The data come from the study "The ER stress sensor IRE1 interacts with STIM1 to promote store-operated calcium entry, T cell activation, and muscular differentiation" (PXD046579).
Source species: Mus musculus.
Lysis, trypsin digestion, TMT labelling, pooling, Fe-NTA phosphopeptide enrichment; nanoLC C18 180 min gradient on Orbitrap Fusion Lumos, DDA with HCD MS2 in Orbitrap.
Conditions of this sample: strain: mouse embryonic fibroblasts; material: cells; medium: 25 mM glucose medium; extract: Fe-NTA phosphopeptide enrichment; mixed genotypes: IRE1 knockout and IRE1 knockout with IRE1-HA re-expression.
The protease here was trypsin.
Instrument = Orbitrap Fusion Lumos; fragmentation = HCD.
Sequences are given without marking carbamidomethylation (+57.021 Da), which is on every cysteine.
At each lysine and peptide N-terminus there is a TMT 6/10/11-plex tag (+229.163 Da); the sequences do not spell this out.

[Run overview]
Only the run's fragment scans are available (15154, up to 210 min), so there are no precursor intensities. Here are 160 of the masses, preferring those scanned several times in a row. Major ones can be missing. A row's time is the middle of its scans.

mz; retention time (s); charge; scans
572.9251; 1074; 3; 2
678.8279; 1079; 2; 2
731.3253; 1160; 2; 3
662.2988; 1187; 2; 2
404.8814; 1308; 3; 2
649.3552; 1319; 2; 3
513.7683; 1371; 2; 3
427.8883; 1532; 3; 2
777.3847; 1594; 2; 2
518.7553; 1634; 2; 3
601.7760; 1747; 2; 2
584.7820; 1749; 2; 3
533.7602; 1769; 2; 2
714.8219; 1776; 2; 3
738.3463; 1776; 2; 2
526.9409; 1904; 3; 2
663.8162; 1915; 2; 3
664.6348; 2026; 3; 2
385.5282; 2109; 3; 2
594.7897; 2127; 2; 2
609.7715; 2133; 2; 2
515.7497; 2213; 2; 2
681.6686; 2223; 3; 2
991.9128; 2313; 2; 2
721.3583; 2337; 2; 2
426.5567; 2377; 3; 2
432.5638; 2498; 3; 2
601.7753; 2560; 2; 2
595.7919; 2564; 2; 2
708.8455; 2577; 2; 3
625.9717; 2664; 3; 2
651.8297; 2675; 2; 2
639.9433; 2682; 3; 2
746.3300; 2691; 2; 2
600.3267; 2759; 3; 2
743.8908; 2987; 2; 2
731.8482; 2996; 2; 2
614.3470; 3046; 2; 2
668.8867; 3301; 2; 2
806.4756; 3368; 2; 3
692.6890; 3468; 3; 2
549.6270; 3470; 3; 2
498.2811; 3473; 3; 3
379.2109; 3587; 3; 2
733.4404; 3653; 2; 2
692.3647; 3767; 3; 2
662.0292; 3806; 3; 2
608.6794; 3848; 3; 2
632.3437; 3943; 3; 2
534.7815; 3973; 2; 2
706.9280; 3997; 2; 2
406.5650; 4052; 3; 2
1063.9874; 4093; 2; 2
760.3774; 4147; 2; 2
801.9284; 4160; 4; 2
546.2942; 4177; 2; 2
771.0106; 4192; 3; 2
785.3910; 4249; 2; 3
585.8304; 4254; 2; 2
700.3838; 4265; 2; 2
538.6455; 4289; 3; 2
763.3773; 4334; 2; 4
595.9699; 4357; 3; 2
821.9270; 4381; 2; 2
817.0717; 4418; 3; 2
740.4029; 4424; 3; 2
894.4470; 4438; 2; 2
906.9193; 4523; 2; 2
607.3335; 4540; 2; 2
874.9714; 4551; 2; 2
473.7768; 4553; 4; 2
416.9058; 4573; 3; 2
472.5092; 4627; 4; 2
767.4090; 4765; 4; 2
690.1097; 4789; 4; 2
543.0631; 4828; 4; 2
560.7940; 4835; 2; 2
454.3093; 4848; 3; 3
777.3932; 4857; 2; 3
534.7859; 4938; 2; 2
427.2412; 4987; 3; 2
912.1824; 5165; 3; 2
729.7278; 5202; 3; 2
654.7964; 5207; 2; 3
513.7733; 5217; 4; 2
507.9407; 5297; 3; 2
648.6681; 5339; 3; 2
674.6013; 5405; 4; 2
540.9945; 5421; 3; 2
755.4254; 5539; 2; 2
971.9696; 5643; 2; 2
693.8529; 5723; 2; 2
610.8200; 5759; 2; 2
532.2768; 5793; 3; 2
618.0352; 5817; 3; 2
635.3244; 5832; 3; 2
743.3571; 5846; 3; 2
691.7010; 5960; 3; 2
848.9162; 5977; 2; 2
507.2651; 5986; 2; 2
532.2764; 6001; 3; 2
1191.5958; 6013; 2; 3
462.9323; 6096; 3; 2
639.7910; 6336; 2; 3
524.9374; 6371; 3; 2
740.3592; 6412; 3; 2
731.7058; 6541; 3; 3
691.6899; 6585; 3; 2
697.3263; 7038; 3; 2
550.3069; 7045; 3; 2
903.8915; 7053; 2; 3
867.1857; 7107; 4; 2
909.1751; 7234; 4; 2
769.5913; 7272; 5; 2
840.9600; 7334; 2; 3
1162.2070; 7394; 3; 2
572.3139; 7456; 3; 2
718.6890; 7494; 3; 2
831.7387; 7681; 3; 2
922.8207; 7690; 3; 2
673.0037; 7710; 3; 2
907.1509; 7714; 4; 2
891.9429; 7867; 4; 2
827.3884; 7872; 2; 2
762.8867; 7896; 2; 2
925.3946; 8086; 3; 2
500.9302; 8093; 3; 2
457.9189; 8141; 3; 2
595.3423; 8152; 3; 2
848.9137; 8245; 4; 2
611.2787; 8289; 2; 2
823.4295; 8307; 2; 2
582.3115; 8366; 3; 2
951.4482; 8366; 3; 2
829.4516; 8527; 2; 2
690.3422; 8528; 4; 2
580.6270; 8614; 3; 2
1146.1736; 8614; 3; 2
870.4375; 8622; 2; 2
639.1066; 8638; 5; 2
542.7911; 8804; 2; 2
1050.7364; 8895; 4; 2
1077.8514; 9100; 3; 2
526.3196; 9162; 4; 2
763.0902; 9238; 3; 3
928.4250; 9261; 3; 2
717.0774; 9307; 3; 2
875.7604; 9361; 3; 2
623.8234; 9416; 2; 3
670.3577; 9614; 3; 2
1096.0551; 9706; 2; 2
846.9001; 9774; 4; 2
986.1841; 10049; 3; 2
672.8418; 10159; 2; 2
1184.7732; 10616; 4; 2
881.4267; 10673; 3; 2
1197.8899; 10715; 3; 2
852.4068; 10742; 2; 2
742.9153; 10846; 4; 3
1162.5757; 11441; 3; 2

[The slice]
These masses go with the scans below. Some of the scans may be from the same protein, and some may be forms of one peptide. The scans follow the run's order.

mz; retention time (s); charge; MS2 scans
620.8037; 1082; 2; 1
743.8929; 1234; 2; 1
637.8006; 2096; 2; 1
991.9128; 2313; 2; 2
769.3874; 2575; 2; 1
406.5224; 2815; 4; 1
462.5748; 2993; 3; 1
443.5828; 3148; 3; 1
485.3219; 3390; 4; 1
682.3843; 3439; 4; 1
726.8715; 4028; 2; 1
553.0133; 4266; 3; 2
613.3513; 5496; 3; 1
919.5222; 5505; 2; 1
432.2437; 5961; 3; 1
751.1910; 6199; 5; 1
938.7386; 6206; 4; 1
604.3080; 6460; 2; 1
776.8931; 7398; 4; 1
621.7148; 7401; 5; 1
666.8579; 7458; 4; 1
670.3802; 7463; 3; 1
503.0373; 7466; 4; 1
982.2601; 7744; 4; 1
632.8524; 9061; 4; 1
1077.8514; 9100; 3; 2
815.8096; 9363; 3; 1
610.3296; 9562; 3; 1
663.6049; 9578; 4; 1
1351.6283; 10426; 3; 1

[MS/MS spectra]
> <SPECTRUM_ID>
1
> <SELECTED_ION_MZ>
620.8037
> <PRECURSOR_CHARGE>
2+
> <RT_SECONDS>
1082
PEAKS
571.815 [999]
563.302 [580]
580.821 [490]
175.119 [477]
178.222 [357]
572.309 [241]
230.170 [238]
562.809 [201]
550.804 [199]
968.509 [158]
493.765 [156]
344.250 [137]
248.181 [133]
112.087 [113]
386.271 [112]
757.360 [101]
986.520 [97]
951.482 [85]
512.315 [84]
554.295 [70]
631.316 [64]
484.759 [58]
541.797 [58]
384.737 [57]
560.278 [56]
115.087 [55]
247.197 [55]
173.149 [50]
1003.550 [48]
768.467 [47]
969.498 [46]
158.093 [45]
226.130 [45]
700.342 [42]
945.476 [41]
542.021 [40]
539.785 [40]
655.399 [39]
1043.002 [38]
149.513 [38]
Fragment ions: Imm-R-17 (112.087); y1-17 (158.093); y1 (175.119); intact tag (230.170); b1 (386.271); b9-98^2+ (484.759); b3-98 (512.315); y6 (560.278); parent-98^2+ (571.815); y7 (631.316); y8-98 (700.342); y9-98 (757.360); b9-98 (968.509)
Sequences that fit:
1. RGS[Phospho]AGGVGDR [firm]
Protein: Protein TMED8 (Tmed8, Q3UHI4)

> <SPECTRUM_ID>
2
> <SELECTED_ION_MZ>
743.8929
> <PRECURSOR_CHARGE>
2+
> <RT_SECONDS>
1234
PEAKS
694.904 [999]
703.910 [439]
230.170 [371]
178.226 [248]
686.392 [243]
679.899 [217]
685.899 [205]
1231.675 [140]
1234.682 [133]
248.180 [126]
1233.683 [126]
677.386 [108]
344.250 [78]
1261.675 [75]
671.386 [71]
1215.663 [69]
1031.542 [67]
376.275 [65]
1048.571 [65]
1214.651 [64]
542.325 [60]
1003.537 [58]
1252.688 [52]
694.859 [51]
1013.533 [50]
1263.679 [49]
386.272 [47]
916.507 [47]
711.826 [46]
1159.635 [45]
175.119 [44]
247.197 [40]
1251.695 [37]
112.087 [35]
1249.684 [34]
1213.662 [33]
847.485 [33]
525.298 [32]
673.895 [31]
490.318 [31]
Fragment ions: Imm-R-17 (112.087); intact tag (230.170); y1 (376.275); b1 (386.272); y2 (490.318); b3-98 (542.325); parent-98^2+ (694.904); y5 (847.485); y6-98 (916.507); y7-98 (1003.537); b7-98 (1013.533)
Sequences that fit:
1. RSS[Phospho]QTQNK [fair]
2. RS[Phospho]SQTQNK [speculative]
3. RSSQT[Phospho]QNK [speculative]
Positional isomers that this scan does not fully resolve.
Protein: Protein SET (Set, Q9EQU5)

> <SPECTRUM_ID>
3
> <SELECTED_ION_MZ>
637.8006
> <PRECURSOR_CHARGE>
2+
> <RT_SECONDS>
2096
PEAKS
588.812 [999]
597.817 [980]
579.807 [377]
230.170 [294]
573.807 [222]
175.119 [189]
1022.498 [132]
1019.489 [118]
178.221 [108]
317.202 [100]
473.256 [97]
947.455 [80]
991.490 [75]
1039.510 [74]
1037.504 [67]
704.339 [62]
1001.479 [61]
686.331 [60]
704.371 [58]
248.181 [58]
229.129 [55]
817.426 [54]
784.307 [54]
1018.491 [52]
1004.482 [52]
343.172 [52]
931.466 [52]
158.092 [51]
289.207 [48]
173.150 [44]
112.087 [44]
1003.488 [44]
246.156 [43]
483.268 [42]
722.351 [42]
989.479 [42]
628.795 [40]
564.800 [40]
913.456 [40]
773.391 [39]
Fragment ions: Imm-R-17 (112.087); y1-17 (158.092); y1 (175.119); y2-17 (229.129); intact tag (230.170); y2 (246.156); a1 (289.207); b1 (317.202); y3-17 (343.172); b3-98 (473.256); parent-98^2+ (588.812); parent-18^2+ (628.795); b6-98 (704.339); y7 (704.371); y8-98 (773.391); b6-18 (784.307); b7-98 (817.426); b8-98 (931.466)
Sequences that fit:
1. SSS[Phospho]SGSLNAR [fair]
2. SS[Phospho]SSGSLNAR [speculative]
Positional isomers that this scan does not fully resolve.
Protein: Coiled-coil domain-containing protein 186 (Ccdc186, Q8C9S4)

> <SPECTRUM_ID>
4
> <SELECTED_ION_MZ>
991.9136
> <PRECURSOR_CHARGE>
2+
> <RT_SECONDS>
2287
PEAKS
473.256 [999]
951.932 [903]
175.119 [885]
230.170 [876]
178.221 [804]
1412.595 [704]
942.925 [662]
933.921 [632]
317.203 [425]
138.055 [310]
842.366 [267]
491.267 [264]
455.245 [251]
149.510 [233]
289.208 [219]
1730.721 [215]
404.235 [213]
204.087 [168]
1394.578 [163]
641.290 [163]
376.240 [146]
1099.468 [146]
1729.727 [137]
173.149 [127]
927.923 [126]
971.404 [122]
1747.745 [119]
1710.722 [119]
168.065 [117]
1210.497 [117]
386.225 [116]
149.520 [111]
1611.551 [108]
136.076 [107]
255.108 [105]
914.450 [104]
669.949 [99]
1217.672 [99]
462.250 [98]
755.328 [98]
Fragment ions: Imm-Y (136.076); y1 (175.119); intact tag (230.170); a1 (289.208); b1 (317.203); a2 (376.240); b2-18 (386.225); b2 (404.235); b3-98 (473.256); y5 (641.290); y7 (842.366); b7-98 (914.450); parent-98^2+ (942.925); y8 (971.404); y9 (1099.468); y12-18 (1394.578); y12 (1412.595); b14-98 (1710.722)
Sequences that fit:
1. SSS[Phospho]PSEQESNSTYDR [fair]
2. SSSPS[Phospho]EQESNSTYDR [speculative]
Positional isomers that this scan does not fully resolve.
Protein: Discoidin domain-containing receptor 2 (Ddr2, Q62371)

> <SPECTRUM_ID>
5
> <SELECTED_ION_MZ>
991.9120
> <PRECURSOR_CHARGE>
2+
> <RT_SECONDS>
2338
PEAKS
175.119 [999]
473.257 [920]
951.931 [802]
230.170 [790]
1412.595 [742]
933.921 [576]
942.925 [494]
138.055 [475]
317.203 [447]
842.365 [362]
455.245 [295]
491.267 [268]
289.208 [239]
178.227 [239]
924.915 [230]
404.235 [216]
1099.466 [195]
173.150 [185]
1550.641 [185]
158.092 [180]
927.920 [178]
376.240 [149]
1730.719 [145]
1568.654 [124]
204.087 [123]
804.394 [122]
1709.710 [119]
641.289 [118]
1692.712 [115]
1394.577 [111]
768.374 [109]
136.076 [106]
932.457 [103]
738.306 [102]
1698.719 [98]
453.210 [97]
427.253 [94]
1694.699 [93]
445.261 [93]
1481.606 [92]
Fragment ions: Imm-Y (136.076); y1-17 (158.092); y1 (175.119); intact tag (230.170); a1 (289.208); b1 (317.203); a2 (376.240); b2 (404.235); y3 (453.210); b3-98 (473.257); y5 (641.289); y6-17 (738.306); y7 (842.365); parent-98^2+ (942.925); y9 (1099.466); y12-18 (1394.577); y12 (1412.595); y13-98 (1481.606); y14-98 (1568.654)
Sequences that fit:
1. SSS[Phospho]PSEQESNSTYDR [fair]
2. SSSPS[Phospho]EQESNSTYDR [speculative]
3. SSSPSEQES[Phospho]NSTYDR [speculative]
Positional isomers that this scan does not fully resolve.
Protein: Discoidin domain-containing receptor 2 (Ddr2, Q62371)

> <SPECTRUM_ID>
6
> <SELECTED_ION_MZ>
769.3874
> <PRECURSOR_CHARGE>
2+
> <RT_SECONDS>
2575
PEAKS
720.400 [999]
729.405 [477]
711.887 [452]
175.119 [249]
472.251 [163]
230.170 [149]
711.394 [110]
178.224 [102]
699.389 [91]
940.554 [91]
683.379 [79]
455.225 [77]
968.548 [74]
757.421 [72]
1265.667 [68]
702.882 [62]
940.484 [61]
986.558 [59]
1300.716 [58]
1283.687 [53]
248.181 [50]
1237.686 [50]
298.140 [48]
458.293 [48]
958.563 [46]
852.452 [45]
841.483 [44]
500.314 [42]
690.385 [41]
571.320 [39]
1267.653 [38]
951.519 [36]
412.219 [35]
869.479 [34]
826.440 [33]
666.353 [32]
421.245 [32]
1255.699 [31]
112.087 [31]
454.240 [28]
Fragment ions: Imm-R-17 (112.087); y1 (175.119); intact tag (230.170); int. PAE (298.140); y4-18 (454.240); y4-17 (455.225); y4 (472.251); b2 (500.314); y5 (571.320); b4-98 (683.379); parent-98^2+ (720.400); y7 (757.421); y8-98 (826.440); b6-98 (869.479); y9-98 (940.484); b7-98 (968.548)
Sequences that fit:
1. NRNS[Phospho]SVVPAER [firm]
Protein: Receptor-type tyrosine-protein phosphatase gamma (Ptprg, Q05909)

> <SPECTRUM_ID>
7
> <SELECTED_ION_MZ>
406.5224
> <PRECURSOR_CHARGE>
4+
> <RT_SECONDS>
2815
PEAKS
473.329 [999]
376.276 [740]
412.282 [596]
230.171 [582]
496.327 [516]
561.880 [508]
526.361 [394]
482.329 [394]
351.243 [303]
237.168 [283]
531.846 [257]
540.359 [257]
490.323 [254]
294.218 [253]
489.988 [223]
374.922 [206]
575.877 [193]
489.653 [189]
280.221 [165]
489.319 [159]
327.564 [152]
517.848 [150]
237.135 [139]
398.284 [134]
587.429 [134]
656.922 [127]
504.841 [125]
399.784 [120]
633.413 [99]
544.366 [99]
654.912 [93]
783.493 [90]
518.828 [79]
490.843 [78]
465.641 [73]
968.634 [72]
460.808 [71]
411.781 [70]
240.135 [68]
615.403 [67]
Fragment ions: intact tag (230.171); y2^2+ (237.168); int. PAA (240.135); b1^2+ (294.218); y1 (376.276); b3-17^2+ (412.282); b4-17^2+ (460.808); y2 (473.329); b5-17^2+ (496.327); b5^2+ (504.841); y8^2+ (518.828); b6-17^2+ (531.846); b6^2+ (540.359); y3 (544.366); b7^2+ (575.877); b1 (587.429); y4 (615.403); y6 (783.493)
Sequences that fit:
1. KPRPAAAPK [firm]
Protein: Protein SET (Set, Q9EQU5)

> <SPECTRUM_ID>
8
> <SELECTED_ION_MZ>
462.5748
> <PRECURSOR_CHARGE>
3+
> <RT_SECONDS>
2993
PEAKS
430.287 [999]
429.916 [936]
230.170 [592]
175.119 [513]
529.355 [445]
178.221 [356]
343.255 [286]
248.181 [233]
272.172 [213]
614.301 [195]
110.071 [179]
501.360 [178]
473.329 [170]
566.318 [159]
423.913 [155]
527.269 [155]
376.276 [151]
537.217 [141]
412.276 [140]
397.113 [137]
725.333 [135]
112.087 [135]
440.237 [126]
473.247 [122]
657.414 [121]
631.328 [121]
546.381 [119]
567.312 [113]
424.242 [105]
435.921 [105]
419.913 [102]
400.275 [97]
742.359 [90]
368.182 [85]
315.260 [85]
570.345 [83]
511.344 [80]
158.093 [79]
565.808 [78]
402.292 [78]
Fragment ions: Imm-R-17 (112.087); y1-17 (158.093); y1 (175.119); intact tag (230.170); a1 (315.260); b1 (343.255); a2 (402.292); b2-18 (412.276); parent-98^3+ (429.916); b2 (430.287); y9-98^2+ (473.247); a3 (501.360); b3-18 (511.344); b3 (529.355); y6-98 (631.328); b4 (657.414)
Sequences that fit:
1. LSVQSSGS[Phospho]RR [tentative]
2. LSVQSS[Phospho]GSRR [speculative]
3. LSVQS[Phospho]SGSRR [speculative]
Positional isomers that this scan does not fully resolve.
Protein: Exocyst complex component 1 (Exoc1, Q5PPR2)

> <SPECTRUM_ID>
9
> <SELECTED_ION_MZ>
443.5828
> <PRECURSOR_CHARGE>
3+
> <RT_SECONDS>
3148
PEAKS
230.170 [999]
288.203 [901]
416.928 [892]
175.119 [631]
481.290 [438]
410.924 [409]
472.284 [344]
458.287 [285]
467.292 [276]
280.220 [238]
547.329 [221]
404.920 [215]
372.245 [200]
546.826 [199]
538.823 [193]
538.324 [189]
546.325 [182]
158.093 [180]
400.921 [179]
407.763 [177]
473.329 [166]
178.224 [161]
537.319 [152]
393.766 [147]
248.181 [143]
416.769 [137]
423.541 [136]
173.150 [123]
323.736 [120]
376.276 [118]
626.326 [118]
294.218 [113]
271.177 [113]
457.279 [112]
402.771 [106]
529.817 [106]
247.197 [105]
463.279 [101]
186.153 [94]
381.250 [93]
Fragment ions: y1-17 (158.093); y1 (175.119); intact tag (230.170); y2-17 (271.177); y2 (288.203); b1^2+ (294.218); b3-98^2+ (372.245); b4-98^2+ (407.763); parent-98^3+ (410.924); b5-98^2+ (472.284)
Sequences that fit:
1. KSS[Phospho]AELR [tentative]
2. KS[Phospho]SAELR [speculative]
3. SKS[Phospho]AEIR [speculative]
Protein: Dual specificity mitogen-activated protein kinase kinase 5 (Map2k5, Q9WVS7)

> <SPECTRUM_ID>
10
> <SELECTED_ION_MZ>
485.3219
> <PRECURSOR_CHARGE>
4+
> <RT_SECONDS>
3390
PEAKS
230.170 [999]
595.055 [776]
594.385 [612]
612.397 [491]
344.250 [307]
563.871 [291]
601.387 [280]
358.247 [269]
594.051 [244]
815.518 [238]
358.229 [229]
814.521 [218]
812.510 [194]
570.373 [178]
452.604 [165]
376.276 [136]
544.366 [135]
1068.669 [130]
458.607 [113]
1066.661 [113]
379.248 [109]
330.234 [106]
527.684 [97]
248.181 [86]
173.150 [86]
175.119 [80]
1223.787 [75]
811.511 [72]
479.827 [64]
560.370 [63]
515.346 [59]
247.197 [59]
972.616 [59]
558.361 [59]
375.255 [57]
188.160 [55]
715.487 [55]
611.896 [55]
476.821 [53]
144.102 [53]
Fragment ions: intact tag (230.170); a1 (330.234); b1 (358.229); b2^2+ (358.247); y1 (376.276); y5^2+ (479.827); y6^2+ (515.346); y9^3+ (527.684); y3 (544.366); y7^2+ (563.871); y4 (601.387); y8^2+ (612.397); b2 (715.487); y8 (1223.787)
Sequences that fit:
1. QKPPAKGPAK [firm]
Protein: Tyrosine--tRNA ligase, cytoplasmic (Yars1, Q91WQ3)

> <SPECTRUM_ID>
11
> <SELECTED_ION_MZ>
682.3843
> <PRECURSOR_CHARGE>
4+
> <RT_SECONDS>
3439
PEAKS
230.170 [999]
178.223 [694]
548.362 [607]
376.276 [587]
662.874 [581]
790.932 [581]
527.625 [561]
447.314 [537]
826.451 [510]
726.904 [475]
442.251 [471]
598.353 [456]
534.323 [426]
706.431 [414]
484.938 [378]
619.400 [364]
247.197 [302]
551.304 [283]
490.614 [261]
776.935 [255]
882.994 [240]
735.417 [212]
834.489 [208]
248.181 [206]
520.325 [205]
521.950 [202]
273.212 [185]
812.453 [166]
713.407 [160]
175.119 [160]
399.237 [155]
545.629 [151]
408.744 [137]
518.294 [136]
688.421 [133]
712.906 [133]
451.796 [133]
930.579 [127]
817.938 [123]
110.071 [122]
Fragment ions: Imm-H (110.071); intact tag (230.170); y1 (376.276); b6^3+ (399.237); y6-18^2+ (408.744); b7^3+ (442.251); y2 (447.314); b8^3+ (484.938); b9^3+ (527.625); b5^2+ (534.323); y3 (548.362); b10^3+ (551.304); b6^2+ (598.353); y4 (619.400); b7^2+ (662.874); y5-18 (688.421); y5 (706.431); b8^2+ (726.904); b9^2+ (790.932); b10-17^2+ (817.938); b10^2+ (826.451); y6 (834.489); b11^2+ (882.994); b4 (930.579)
Sequences that fit:
1. SKQQHQEQQALQQSATAK [firm]
Protein: Early endosome antigen 1 (Eea1, Q8BL66)

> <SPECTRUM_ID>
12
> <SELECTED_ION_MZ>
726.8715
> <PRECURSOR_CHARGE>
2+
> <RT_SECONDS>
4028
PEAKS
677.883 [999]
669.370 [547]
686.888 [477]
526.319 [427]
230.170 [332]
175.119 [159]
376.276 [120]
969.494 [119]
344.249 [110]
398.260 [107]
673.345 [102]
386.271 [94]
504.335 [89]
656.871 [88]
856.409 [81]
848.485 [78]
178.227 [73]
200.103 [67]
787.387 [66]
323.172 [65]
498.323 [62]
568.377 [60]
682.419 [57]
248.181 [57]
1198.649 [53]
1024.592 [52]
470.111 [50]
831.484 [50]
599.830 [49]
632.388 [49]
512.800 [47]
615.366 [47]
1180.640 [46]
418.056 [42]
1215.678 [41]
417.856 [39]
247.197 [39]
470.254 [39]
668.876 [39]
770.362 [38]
Fragment ions: y1 (175.119); intact tag (230.170); b1 (386.271); b6-98^2+ (470.254); b3-98 (568.377); y5 (673.345); parent-98^2+ (677.883); b4-98 (682.419); y6-17 (770.362); y6 (787.387); y7-98 (856.409); y8-98 (969.494); b8-98 (1180.640)
Sequences that fit:
1. RLS[Phospho]NPCIQR [firm]
Protein: Pleckstrin homology domain-containing family A member 1 (Plekha1, Q8BUL6)

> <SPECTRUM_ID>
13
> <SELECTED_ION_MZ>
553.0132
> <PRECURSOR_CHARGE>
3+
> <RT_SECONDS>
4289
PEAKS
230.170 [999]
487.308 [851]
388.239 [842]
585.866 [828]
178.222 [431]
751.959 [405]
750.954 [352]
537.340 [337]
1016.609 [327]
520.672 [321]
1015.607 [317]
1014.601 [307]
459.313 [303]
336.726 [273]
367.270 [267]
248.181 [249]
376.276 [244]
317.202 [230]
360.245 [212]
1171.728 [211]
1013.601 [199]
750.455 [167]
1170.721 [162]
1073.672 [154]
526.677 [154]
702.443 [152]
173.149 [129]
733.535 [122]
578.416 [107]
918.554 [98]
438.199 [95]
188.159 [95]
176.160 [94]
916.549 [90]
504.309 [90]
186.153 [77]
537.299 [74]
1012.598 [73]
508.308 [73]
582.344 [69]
Fragment ions: intact tag (230.170); b1 (317.202); a2 (360.245); y2^2+ (367.270); y1 (376.276); b2 (388.239); int. PPGAD (438.199); a3 (459.313); b3 (487.308); y6^2+ (537.340); y7^2+ (585.866); y2 (733.535); y6 (1073.672); y7 (1170.721); y7 13C (1171.728)
Sequences that fit:
1. SAVPPGADKK [firm]
Protein: Small ribosomal subunit protein eS10 (Rps10, P63325)

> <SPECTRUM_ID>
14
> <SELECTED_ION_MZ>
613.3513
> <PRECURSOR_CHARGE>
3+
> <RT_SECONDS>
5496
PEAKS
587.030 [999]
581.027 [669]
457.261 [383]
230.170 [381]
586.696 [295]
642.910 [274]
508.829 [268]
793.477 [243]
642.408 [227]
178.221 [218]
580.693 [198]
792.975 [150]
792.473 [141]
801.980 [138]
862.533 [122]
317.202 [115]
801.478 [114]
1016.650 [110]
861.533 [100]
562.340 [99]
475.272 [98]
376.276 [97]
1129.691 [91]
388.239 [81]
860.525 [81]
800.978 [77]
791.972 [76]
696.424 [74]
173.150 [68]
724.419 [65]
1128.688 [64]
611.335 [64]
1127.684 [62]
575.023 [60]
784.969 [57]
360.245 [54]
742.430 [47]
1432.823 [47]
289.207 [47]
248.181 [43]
Fragment ions: intact tag (230.170); a1 (289.207); b1 (317.202); a2 (360.245); y1 (376.276); b2 (388.239); b3-98 (457.261); y5^2+ (508.829); y3 (562.340); parent-98^3+ (580.693); b5-98 (611.335); y8^2+ (642.408); y8^2+ 13C (642.910); b6-98 (724.419); y5 (1016.650)
Sequences that fit:
1. SAS[Phospho]PGLPKGEK [firm]
Protein: Protein SET (Set, Q9EQU5)

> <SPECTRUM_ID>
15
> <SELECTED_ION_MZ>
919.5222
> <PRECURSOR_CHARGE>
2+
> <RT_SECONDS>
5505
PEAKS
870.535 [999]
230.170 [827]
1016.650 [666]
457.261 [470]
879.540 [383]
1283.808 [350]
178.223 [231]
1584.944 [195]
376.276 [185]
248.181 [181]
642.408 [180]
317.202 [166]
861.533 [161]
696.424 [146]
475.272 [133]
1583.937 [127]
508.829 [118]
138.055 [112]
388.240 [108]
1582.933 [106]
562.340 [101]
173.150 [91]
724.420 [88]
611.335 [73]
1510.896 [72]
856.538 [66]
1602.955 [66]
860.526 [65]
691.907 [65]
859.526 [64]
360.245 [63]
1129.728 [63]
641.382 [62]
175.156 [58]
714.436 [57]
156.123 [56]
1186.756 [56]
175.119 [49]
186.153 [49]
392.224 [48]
The same neutral mass as scan 14, at another charge and at about the same time. Shared peaks include scan 14's b1, b2, y1, y3, y5, y5^2+ and y8^2+.
Fragment ions: intact tag (230.170); b1 (317.202); a2 (360.245); y1 (376.276); b2 (388.240); b3-98 (457.261); y5^2+ (508.829); y3 (562.340); b5-98 (611.335); int. PKGE (641.382); y8^2+ (642.408); b6-98 (724.420); parent-98^2+ (870.535); y5 (1016.650); y6 (1129.728); y7 (1186.756); y8 (1283.808)
Sequences that fit:
1. SAS[Phospho]PGLPKGEK [firm]
Protein: Protein SET (Set, Q9EQU5)

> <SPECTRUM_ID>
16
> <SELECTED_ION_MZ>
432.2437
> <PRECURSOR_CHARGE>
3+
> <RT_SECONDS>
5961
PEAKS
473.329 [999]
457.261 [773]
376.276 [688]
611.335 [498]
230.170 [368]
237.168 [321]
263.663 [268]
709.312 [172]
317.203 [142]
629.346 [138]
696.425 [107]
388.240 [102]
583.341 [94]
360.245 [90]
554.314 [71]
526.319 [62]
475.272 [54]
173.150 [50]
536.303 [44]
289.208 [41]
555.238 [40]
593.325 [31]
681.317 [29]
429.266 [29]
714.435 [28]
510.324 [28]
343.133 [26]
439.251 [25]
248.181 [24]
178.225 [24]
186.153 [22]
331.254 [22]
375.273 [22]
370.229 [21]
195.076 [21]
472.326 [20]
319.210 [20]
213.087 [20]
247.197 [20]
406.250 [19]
Compared with scan 15, this peptide measures about 543.32 Da lighter. The peaks in common include scan 15's b1, b2 and y1. Shifted by that mass, divided by the ion's charge: scan 15's y5 to 473.329 (y2 here), y5^2+ to 237.168 (y2^2+ here).
Fragment ions: intact tag (230.170); y2^2+ (237.168); a1 (289.208); b1 (317.203); a2 (360.245); b2-18 (370.229); y1 (376.276); b2 (388.240); b3-98 (457.261); y2 (473.329); b4-98 (554.314); b3 (555.238); b5-98 (611.335); a5 (681.317); b5 (709.312)
Sequences that fit:
1. SAS[Phospho]PGLPK [firm]
Protein: Protein SET (Set, Q9EQU5)

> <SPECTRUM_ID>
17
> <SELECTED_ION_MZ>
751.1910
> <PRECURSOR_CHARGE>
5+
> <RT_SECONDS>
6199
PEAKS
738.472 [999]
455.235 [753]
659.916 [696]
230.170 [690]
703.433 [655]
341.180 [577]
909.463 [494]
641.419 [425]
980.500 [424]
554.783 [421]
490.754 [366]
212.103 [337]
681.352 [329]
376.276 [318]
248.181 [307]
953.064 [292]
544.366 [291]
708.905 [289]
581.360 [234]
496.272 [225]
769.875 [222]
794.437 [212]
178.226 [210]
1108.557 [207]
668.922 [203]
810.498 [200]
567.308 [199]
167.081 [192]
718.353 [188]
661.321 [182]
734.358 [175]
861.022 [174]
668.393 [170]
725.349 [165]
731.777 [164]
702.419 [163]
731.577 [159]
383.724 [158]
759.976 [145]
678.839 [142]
Fragment ions: int. PN (212.103); intact tag (230.170); b4^2+ (341.180); y1 (376.276); b6^2+ (455.235); b7^2+ (490.754); b2 (496.272); y3 (544.366); b8^2+ (554.783); b3 (567.308); y4 (641.419); y9-98^2+ (659.916); b11-18^2+ (661.321); b4 (681.352); y10-98^2+ (703.433); y9^2+ (708.905); b12-18^2+ (725.349); b12^2+ (734.358); y5 (738.472); y11-98^2+ (759.976); b13^2+ (769.875); b5 (794.437); y12-98^2+ (810.498); y13-98^2+ (861.022); b6 (909.463); y15-98^2+ (953.064); b7 (980.500); b8 (1108.557)
Sequences that fit:
1. EHANIDAQSGSQAPNPSTTISPGKS[Phospho]PPPAK [good]
Protein: NAD-dependent protein deacetylase sirtuin-2 (Sirt2, Q8VDQ8)

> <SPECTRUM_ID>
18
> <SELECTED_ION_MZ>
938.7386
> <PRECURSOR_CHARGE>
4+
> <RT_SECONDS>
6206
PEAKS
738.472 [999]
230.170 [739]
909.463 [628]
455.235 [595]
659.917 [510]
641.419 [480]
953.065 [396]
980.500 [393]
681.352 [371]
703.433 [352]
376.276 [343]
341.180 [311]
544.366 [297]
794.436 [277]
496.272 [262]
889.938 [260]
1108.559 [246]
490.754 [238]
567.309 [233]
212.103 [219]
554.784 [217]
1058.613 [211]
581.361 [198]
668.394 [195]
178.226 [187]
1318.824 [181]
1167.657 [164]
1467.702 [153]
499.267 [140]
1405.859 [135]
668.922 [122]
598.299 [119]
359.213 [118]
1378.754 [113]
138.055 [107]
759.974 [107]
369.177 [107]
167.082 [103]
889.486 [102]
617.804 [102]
Same neutral mass as scan 17, at another charge and at about the same time. The peaks in common include that scan's b7, b7^2+, b8, b8^2+, y1, y3, y4 and y5.
Fragment ions: int. PN (212.103); intact tag (230.170); b4^2+ (341.180); b1 (359.213); y1 (376.276); b6^2+ (455.235); b7^2+ (490.754); b2 (496.272); y3 (544.366); b8^2+ (554.784); b3 (567.309); b9^2+ (598.299); b10-18^2+ (617.804); y4 (641.419); y9-98^2+ (659.917); b4 (681.352); y10-98^2+ (703.433); y5 (738.472); y11-98^2+ (759.974); b5 (794.436); b6 (909.463); y15-98^2+ (953.065); b7 (980.500); y17-98^2+ (1058.613); b8 (1108.559); y9-98 (1318.824); y10-98 (1405.859); b12 (1467.702)
Sequences that fit:
1. EHANIDAQSGSQAPNPSTTISPGKS[Phospho]PPPAK [good]
Protein: NAD-dependent protein deacetylase sirtuin-2 (Sirt2, Q8VDQ8)

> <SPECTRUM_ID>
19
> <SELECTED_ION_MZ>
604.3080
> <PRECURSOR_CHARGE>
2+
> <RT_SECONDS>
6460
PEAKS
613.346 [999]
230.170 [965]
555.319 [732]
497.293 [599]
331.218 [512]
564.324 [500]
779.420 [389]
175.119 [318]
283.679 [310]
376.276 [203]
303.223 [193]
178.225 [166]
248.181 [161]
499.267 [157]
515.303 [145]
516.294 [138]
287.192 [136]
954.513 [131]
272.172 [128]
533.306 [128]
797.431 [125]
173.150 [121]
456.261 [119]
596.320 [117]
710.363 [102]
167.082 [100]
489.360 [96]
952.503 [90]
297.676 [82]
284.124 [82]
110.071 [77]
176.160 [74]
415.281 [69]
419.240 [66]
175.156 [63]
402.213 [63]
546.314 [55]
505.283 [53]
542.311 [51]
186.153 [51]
Fragment ions: y1 (175.119); intact tag (230.170); a1 (303.223); b1 (331.218); y3-17 (402.213); y3 (419.240); b3-98 (497.293); y4-17 (499.267); y4 (516.294); parent-98^2+ (555.319); y5-17 (596.320); y5 (613.346); y7-98 (779.420)
Sequences that fit:
1. TPS[Phospho]PPPFR [firm]
Protein: Arginine/serine-rich coiled-coil protein 2 (Rsrc2, A2RTL5)

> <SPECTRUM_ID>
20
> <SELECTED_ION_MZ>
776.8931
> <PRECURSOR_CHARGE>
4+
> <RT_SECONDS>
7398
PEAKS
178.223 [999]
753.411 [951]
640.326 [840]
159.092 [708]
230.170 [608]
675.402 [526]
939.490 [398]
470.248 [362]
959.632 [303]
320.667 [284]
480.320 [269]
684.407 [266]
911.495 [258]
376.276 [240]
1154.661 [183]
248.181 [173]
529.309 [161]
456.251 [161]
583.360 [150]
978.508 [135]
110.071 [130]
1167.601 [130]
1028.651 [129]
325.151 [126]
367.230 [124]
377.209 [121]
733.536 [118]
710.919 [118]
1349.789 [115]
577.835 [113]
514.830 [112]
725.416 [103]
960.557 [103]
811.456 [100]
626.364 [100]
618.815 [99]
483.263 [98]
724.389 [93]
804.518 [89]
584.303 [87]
Fragment ions: Imm-H (110.071); Imm-W (159.092); intact tag (230.170); b4^2+ (320.667); b1 (367.230); y1 (376.276); b5^2+ (377.209); b6^2+ (470.248); y4^2+ (480.320); y8^3+ (483.263); y5-98^2+ (514.830); y6-98^2+ (583.360); b8^2+ (584.303); b9-18^2+ (618.815); b4 (640.326); y8-98^2+ (675.402); y9-98^2+ (710.919); y8^2+ (724.389); a5 (725.416); y2 (733.536); b5 (753.411); y11-98^2+ (811.456); a6 (911.495); b6 (939.490); y4 (959.632); y5-98 (1028.651); b8 (1167.601); y8-98 (1349.789)
Sequences that fit:
1. HGTDLWIDSMNSAPSHS[Phospho]PEKK [firm]
Protein: ADP-ribosylation factor GTPase-activating protein 2 (Arfgap2, Q99K28)

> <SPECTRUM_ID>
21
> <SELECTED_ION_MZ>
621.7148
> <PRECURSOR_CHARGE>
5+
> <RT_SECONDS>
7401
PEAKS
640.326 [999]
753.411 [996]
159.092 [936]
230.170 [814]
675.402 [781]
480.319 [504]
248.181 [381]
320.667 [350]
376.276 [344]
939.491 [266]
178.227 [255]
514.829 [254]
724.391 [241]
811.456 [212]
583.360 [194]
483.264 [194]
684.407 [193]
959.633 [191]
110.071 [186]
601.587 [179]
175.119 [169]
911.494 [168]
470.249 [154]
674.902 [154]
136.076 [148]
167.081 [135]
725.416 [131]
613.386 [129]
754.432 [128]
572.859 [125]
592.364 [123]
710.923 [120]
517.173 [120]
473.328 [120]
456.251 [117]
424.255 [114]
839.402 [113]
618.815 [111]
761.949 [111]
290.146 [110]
Same neutral mass as scan 20, at another charge and at about the same time. The peaks in common include scan 20's b5, b6, b6^2+, y1, y4, y4^2+, y8^2+ and y8^3+.
Fragment ions: Imm-H (110.071); Imm-W (159.092); intact tag (230.170); b4^2+ (320.667); y1 (376.276); b2 (424.255); b6^2+ (470.249); y4^2+ (480.319); y8^3+ (483.264); y5-98^2+ (514.829); y6-98^2+ (583.360); b9-18^2+ (618.815); b4 (640.326); y8-98^2+ (675.402); y9-98^2+ (710.923); y8^2+ (724.391); a5 (725.416); b5 (753.411); y10-98^2+ (754.432); y11-98^2+ (811.456); a6 (911.494); b6 (939.491); y4 (959.633)
Sequences that fit:
1. HGTDLWIDSMNSAPSHS[Phospho]PEKK [good]
Protein: ADP-ribosylation factor GTPase-activating protein 2 (Arfgap2, Q99K28)

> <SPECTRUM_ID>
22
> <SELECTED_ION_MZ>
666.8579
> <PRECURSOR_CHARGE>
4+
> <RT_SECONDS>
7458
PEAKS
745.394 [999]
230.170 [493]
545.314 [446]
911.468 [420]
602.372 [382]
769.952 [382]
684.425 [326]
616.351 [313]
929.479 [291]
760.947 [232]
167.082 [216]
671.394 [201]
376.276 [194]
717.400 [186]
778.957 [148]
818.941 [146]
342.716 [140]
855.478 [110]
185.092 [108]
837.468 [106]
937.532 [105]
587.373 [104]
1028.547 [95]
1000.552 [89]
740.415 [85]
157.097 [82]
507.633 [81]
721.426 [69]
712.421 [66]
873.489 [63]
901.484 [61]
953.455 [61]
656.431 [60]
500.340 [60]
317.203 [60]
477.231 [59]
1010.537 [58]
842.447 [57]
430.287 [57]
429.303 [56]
Fragment ions: int. PS-28 (157.097); int. PS-18 (167.082); int. PS (185.092); intact tag (230.170); b1 (317.203); y1 (376.276); int. AK (429.303); b2 (430.287); y6^2+ (477.231); int. AAK (500.340); b3 (545.314); int. SAAK (587.373); y3 (602.372); b4 (616.351); y4-98 (671.394); int. PSAAK (684.425); a5 (717.400); y10-98^2+ (721.426); b5 (745.394); y11-98^2+ (769.952); y11^2+ (818.941); b6 (842.447); y6-98 (855.478); a7 (901.484); b7-18 (911.468); b7 (929.479); y6 (953.455); a8 (1000.552); b8-18 (1010.537); b8 (1028.547)
Sequences that fit:
1. SLDAEPSVPSAAKPSS[Phospho]PEK [good]
Protein: Pogo transposable element with ZNF domain (Pogz, Q8BZH4)

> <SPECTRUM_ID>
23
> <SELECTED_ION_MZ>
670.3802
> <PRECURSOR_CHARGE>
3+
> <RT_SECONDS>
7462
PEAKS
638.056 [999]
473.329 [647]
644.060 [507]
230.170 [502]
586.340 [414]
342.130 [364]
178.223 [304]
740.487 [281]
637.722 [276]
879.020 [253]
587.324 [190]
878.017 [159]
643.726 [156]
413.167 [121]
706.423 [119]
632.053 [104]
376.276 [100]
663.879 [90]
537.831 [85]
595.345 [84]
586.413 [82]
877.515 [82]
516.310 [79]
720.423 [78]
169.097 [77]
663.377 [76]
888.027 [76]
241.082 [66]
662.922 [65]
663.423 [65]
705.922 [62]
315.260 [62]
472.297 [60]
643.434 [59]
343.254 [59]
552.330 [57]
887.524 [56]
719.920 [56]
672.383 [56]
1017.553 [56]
Fragment ions: intact tag (230.170); a1 (315.260); b1 (343.254); y1 (376.276); b2 (472.297); y2 (473.329); b5^2+ (516.310); b7-98^2+ (586.340); y3 (586.413); b3 (587.324); parent-98^3+ (637.722); y4 (643.434); y9-98^2+ (662.922); b9-98^2+ (663.377); y9-98^2+ 13C (663.423); b9-98^2+ 13C (663.879); b10-98^2+ (719.920); b10-98^2+ 13C (720.423); y5 (740.487)
Sequences that fit:
1. LEDKSAS[Phospho]PGLPK [firm]
Protein: Protein SET (Set, Q9EQU5)

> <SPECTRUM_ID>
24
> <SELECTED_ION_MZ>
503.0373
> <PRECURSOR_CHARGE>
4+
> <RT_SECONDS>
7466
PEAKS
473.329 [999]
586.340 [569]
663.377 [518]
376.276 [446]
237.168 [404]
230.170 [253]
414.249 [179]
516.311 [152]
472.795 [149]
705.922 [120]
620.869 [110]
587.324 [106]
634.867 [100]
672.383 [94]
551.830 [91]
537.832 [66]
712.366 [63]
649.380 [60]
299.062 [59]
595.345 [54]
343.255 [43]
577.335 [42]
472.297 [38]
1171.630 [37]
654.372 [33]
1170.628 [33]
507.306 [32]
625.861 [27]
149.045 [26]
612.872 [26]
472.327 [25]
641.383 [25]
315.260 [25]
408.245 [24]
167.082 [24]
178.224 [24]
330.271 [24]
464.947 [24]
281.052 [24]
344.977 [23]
The same neutral mass as scan 23, in a different charge state and at about the same time. The peaks in common include that scan's b1, b2, b3, b5^2+, y1 and y2.
Fragment ions: intact tag (230.170); y2^2+ (237.168); a1 (315.260); b1 (343.255); y1 (376.276); b2 (472.297); b4^2+ (472.795); y2 (473.329); b5-18^2+ (507.306); b5^2+ (516.311); b6^2+ (551.830); b7-98^2+ (586.340); b3 (587.324); b8-98^2+ (634.867); b9-98^2+ (663.377); b9^2+ (712.366)
Sequences that fit:
1. LEDKSAS[Phospho]PGLPK [firm]
Protein: Protein SET (Set, Q9EQU5)

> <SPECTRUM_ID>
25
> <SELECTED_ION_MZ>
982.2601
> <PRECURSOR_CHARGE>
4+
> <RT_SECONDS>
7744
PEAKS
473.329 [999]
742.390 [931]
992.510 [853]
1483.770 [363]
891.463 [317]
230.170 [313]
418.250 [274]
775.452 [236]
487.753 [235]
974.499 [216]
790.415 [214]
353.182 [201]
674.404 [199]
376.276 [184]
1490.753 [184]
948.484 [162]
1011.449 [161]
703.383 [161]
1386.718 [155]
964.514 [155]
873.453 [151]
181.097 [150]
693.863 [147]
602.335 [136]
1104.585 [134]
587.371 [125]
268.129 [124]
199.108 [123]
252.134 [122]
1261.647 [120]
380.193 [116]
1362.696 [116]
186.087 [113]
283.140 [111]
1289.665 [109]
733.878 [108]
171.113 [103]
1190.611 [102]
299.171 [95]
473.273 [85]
Fragment ions: int. LG (171.113); int. TP-18 (181.097); int. GQ (186.087); int. TP (199.108); intact tag (230.170); int. PPG (252.134); int. GQP (283.140); int. LGQ (299.171); y1 (376.276); int. GQPP (380.193); b2 (418.250); y2 (473.329); y3 (587.371); b4 (602.335); y4 (674.404); y11^2+ (693.863); b5 (703.383); y12-17^2+ (733.878); y12^2+ (742.390); y5 (775.452); b6 (790.415); b7-18 (873.453); b7 (891.463); a8 (964.514); b8-18 (974.499); b8 (992.510); y8 (1104.585); b10 (1190.611); b11 (1261.647); y10 (1289.665); b12 (1362.696); y11 (1386.718); y12 (1483.770); b13 (1490.753)
Sequences that fit:
1. STPSTSTTPTATQPTSLGQLAGQPPGQSNQTSNPK [firm]
Protein: Pogo transposable element with ZNF domain (Pogz, Q8BZH4)

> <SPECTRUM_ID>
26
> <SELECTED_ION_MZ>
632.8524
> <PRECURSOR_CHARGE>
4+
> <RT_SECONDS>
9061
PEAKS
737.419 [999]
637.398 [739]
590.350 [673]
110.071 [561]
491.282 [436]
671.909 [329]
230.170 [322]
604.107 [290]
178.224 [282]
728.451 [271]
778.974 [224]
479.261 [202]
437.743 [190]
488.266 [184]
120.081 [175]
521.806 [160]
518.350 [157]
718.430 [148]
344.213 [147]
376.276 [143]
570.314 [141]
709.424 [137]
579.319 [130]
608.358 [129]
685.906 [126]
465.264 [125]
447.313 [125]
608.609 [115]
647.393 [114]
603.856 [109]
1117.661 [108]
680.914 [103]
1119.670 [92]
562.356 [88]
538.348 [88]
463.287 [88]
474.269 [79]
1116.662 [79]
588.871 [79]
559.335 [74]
Fragment ions: Imm-H (110.071); Imm-F (120.081); intact tag (230.170); b1 (344.213); y1 (376.276); b5^2+ (437.743); y2 (447.313); a2 (463.287); b6-18^2+ (479.261); b6^2+ (488.266); b2 (491.282); y3 (518.350); y6^2+ (538.348); a3 (562.356); b8-98^2+ (579.319); y7^2+ (588.871); b3 (590.350); parent-98^4+ (608.358); parent-98^4+ 13C (608.609); y8^2+ (637.398); y4 (647.393); y9-98^2+ (671.909); a4 (709.424); y5 (718.430); y10-98^2+ (728.451); b4 (737.419); y11-98^2+ (778.974)
Sequences that fit:
1. NFVFHTLS[Phospho]PTKAEAAK [good]
2. NFVFHT[Phospho]LSPTKAEAAK [speculative]
Positional isomers that this scan does not fully resolve.
Protein: Claspin (Clspn, Q80YR7)

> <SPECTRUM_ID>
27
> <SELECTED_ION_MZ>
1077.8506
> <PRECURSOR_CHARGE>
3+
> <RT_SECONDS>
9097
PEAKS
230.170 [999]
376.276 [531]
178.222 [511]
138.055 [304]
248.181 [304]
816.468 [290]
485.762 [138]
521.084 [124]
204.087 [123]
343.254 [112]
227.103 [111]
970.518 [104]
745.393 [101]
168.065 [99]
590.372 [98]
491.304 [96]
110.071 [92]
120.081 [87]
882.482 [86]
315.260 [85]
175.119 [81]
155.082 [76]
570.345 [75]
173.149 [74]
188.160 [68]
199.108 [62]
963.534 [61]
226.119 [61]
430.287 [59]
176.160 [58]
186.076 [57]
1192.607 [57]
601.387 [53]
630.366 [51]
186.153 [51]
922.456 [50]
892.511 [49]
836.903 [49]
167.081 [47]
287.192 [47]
Fragment ions: Imm-F (120.081); intact tag (230.170); a1 (315.260); b1 (343.254); y1 (376.276); b2 (430.287); b7-98^2+ (485.762); y2 (491.304); y3 (590.372); b4 (630.366); b5 (745.393); y5 (816.468); b14-98^2+ (836.903); y6 (963.534); b7-98 (970.518); y8 (1192.607)
Sequences that fit:
1. ISAEDRS[Phospho]PENTSSSVAVDNFPEVDK [good]
Protein: Coiled-coil domain-containing protein 186 (Ccdc186, Q8C9S4)

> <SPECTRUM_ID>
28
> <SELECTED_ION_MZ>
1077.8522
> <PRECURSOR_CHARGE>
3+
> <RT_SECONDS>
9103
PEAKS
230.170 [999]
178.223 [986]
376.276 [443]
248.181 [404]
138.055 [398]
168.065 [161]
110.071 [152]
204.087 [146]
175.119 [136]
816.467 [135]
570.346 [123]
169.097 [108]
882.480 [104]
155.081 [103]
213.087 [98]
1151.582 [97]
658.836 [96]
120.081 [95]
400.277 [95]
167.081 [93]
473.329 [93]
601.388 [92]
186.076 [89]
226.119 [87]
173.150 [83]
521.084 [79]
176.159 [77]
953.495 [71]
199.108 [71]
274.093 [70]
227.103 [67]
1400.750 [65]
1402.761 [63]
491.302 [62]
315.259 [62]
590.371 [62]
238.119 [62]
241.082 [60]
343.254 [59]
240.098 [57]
Fragment ions: Imm-F (120.081); intact tag (230.170); a1 (315.259); b1 (343.254); y1 (376.276); a3 (473.329); y2 (491.302); y3 (590.371); y5 (816.467)
Sequences that fit:
1. ISAEDRS[Phospho]PENTSSSVAVDNFPEVDK [speculative]
2. IS[Phospho]AEDRSPENTSSSVAVDNFPEVDK [speculative]
3. ISAEDRSPENTSSS[Phospho]VAVDNFPEVDK [speculative]
4. ISAEDRSPENTS[Phospho]SSVAVDNFPEVDK [speculative]
Positional isomers that this scan does not fully resolve.
Protein: Coiled-coil domain-containing protein 186 (Ccdc186, Q8C9S4), if the peptide is right

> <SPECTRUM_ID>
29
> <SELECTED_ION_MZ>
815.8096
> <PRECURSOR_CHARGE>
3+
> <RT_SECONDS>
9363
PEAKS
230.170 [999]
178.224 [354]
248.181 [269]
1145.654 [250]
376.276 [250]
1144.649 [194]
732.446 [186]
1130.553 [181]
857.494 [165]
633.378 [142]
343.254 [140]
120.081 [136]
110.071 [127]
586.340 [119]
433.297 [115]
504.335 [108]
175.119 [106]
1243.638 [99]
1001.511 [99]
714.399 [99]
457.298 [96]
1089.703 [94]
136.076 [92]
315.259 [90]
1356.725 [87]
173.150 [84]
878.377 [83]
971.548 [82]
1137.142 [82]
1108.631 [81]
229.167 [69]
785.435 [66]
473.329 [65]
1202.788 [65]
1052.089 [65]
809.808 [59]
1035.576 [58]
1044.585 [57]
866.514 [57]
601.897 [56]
Fragment ions: intact tag (230.170); a1 (315.259); b1 (343.254); y1 (376.276); b2 (457.298); y2 (504.335); b3 (586.340); y6^2+ (601.897); y3 (633.378); b4 (714.399); y4 (732.446); b5 (785.435); parent-18^3+ (809.808); b11^2+ (857.494); y11^2+ (866.514); b13^2+ (971.548); b7 (1001.511); b14^2+ (1035.576); y14^2+ (1052.089); y5 (1089.703); b8 (1130.553); y6 (1202.788); b9 (1243.638); b10 (1356.725)
Sequences that fit:
1. LNEQASEEILKVEQK [firm]
Protein: Protein SET (Set, Q9EQU5)

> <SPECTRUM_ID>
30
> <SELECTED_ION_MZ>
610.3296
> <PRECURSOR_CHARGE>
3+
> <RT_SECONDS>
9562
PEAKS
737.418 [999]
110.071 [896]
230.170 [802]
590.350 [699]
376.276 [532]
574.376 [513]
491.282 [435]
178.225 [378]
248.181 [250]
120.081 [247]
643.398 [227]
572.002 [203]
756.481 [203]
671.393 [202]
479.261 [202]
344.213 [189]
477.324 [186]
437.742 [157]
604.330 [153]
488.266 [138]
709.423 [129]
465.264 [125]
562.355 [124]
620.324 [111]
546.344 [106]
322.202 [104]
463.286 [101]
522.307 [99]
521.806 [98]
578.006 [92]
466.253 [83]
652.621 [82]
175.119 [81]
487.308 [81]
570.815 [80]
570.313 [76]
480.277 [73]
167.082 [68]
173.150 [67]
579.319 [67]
Against scan 26, this peptide measures about 699.41 Da lighter. Recurring here: scan 26's b1, b2, b3, b4, b5^2+, b6^2+ and y1.
Fragment ions: Imm-H (110.071); Imm-F (120.081); intact tag (230.170); y4-98^2+ (322.202); b1 (344.213); y1 (376.276); b5^2+ (437.742); a2 (463.286); y2 (477.324); b6-18^2+ (479.261); b6^2+ (488.266); b2 (491.282); a3 (562.355); y3 (574.376); b8-98^2+ (579.319); b3 (590.350); parent-18^3+ (604.330); y8^2+ (620.324); y4-98 (643.398); a4 (709.423); b4 (737.418); y5-98 (756.481)
Sequences that fit:
1. NFVFHTLS[Phospho]PTK [firm]
Protein: Claspin (Clspn, Q80YR7)

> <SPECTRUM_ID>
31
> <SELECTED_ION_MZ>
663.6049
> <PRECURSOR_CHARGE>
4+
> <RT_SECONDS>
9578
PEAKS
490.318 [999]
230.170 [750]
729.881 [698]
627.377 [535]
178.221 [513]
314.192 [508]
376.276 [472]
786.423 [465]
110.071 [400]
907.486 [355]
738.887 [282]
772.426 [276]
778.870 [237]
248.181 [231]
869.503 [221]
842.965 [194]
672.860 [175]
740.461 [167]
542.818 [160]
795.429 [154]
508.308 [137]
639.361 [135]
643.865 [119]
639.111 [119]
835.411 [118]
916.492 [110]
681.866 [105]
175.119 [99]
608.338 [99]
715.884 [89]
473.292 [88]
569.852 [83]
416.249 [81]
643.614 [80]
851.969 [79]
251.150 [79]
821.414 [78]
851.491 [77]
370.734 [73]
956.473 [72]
Fragment ions: Imm-H (110.071); intact tag (230.170); int. LH (251.150); y3^2+ (314.192); y4^2+ (370.734); y1 (376.276); b1 (416.249); y2-17 (473.292); y2 (490.318); b4^2+ (508.308); b5-98^2+ (542.818); b6-98^2+ (608.338); y3 (627.377); parent-98^4+ (639.111); parent-98^4+ 13C (639.361); b7-98^2+ (672.860); b8-98^2+ (729.881); y4 (740.461); b8^2+ (778.870); b9-98^2+ (786.423); b9^2+ (835.411); b10-98^2+ (842.965); y5-18 (851.491); y5 (869.503); b11-98^2+ (907.486); b11^2+ (956.473)
Sequences that fit:
1. WQNKS[Phospho]MENLIELHNK [firm]
Protein: Tubby-related protein 3 (Tulp3, O88413)

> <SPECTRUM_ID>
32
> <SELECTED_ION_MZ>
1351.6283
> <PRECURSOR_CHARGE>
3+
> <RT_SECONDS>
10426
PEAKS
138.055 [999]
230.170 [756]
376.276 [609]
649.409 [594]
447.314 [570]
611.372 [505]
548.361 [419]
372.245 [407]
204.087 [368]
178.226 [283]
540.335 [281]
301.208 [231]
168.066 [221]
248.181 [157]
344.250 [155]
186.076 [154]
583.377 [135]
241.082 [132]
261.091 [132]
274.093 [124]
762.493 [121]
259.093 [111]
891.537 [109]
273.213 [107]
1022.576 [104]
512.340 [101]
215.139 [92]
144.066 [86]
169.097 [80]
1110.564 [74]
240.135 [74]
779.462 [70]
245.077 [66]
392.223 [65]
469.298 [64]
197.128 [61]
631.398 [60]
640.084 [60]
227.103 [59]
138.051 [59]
Fragment ions: -
Sequences that fit: none found

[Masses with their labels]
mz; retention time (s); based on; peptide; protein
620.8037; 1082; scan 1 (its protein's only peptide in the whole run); RGS[Phospho]AGGVGDR; Tmed8 (rests on one peptide)
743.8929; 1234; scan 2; RSS[Phospho]QTQNK (site uncertain); Set
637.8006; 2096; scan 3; SSS[Phospho]SGSLNAR (site uncertain); Ccdc186
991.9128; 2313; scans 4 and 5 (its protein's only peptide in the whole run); SSS[Phospho]PSEQESNSTYDR (site uncertain); Ddr2 (rests on one peptide)
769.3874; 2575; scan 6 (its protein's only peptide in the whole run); NRNS[Phospho]SVVPAER; Ptprg (rests on one peptide)
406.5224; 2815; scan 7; KPRPAAAPK; Set
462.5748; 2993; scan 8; LSVQSSGS[Phospho]RR (site uncertain); Exoc1
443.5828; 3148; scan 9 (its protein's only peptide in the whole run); KSS[Phospho]AELR (site uncertain); Map2k5 (rests on one peptide)
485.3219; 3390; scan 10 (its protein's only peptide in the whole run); QKPPAKGPAK; Yars1 (rests on one peptide)
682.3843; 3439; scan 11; SKQQHQEQQALQQSATAK; Eea1
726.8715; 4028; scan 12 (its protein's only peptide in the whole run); RLS[Phospho]NPCIQR; Plekha1 (rests on one peptide)
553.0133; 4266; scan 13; SAVPPGADKK; Rps10
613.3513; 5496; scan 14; SAS[Phospho]PGLPKGEK; Set
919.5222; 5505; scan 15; SAS[Phospho]PGLPKGEK; Set
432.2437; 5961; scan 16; SAS[Phospho]PGLPK; Set
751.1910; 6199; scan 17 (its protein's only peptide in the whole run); EHANIDAQSGSQAPNPSTTISPGKS[Phospho]PPPAK; Sirt2 (rests on one peptide)
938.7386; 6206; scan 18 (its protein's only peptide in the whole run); EHANIDAQSGSQAPNPSTTISPGKS[Phospho]PPPAK; Sirt2 (rests on one peptide)
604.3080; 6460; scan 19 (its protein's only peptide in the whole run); TPS[Phospho]PPPFR; Rsrc2 (rests on one peptide)
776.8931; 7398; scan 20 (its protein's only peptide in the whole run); HGTDLWIDSMNSAPSHS[Phospho]PEKK; Arfgap2 (rests on one peptide)
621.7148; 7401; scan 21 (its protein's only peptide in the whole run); HGTDLWIDSMNSAPSHS[Phospho]PEKK; Arfgap2 (rests on one peptide)
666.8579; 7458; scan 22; SLDAEPSVPSAAKPSS[Phospho]PEK; Pogz
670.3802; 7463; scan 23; LEDKSAS[Phospho]PGLPK; Set
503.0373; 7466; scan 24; LEDKSAS[Phospho]PGLPK; Set
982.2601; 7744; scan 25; STPSTSTTPTATQPTSLGQLAGQPPGQSNQTSNPK; Pogz
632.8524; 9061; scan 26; NFVFHTLS[Phospho]PTKAEAAK (site uncertain); Clspn
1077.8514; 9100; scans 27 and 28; ISAEDRS[Phospho]PENTSSSVAVDNFPEVDK; Ccdc186
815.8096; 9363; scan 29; LNEQASEEILKVEQK; Set
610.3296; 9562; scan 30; NFVFHTLS[Phospho]PTK; Clspn
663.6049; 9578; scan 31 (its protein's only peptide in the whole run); WQNKS[Phospho]MENLIELHNK; Tulp3 (rests on one peptide)
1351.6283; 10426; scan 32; unknown; -

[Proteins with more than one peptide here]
- Scans 2, 7, 14, 15, 16, 23, 24 and 29: 6 peptides of Protein SET (Set, Q9EQU5). These scans cover residues 15-38, 57-71 and 181-188 of its 289 residues.
- Scans 3 and 27: 2 peptides of Coiled-coil domain-containing protein 186 (Ccdc186, Q8C9S4). These scans cover residues 743-777 of its 917 residues. Scan 28 may belong here too.
- Scans 22 and 25: 2 peptides of Pogo transposable element with ZNF domain (Pogz, Q8BZH4). These scans cover residues 251-285 and 407-425 of its 1409 residues.
- Scans 26 and 30: 2 peptides of Claspin (Clspn, Q80YR7). These scans cover residues 1258-1273 of its 1315 residues.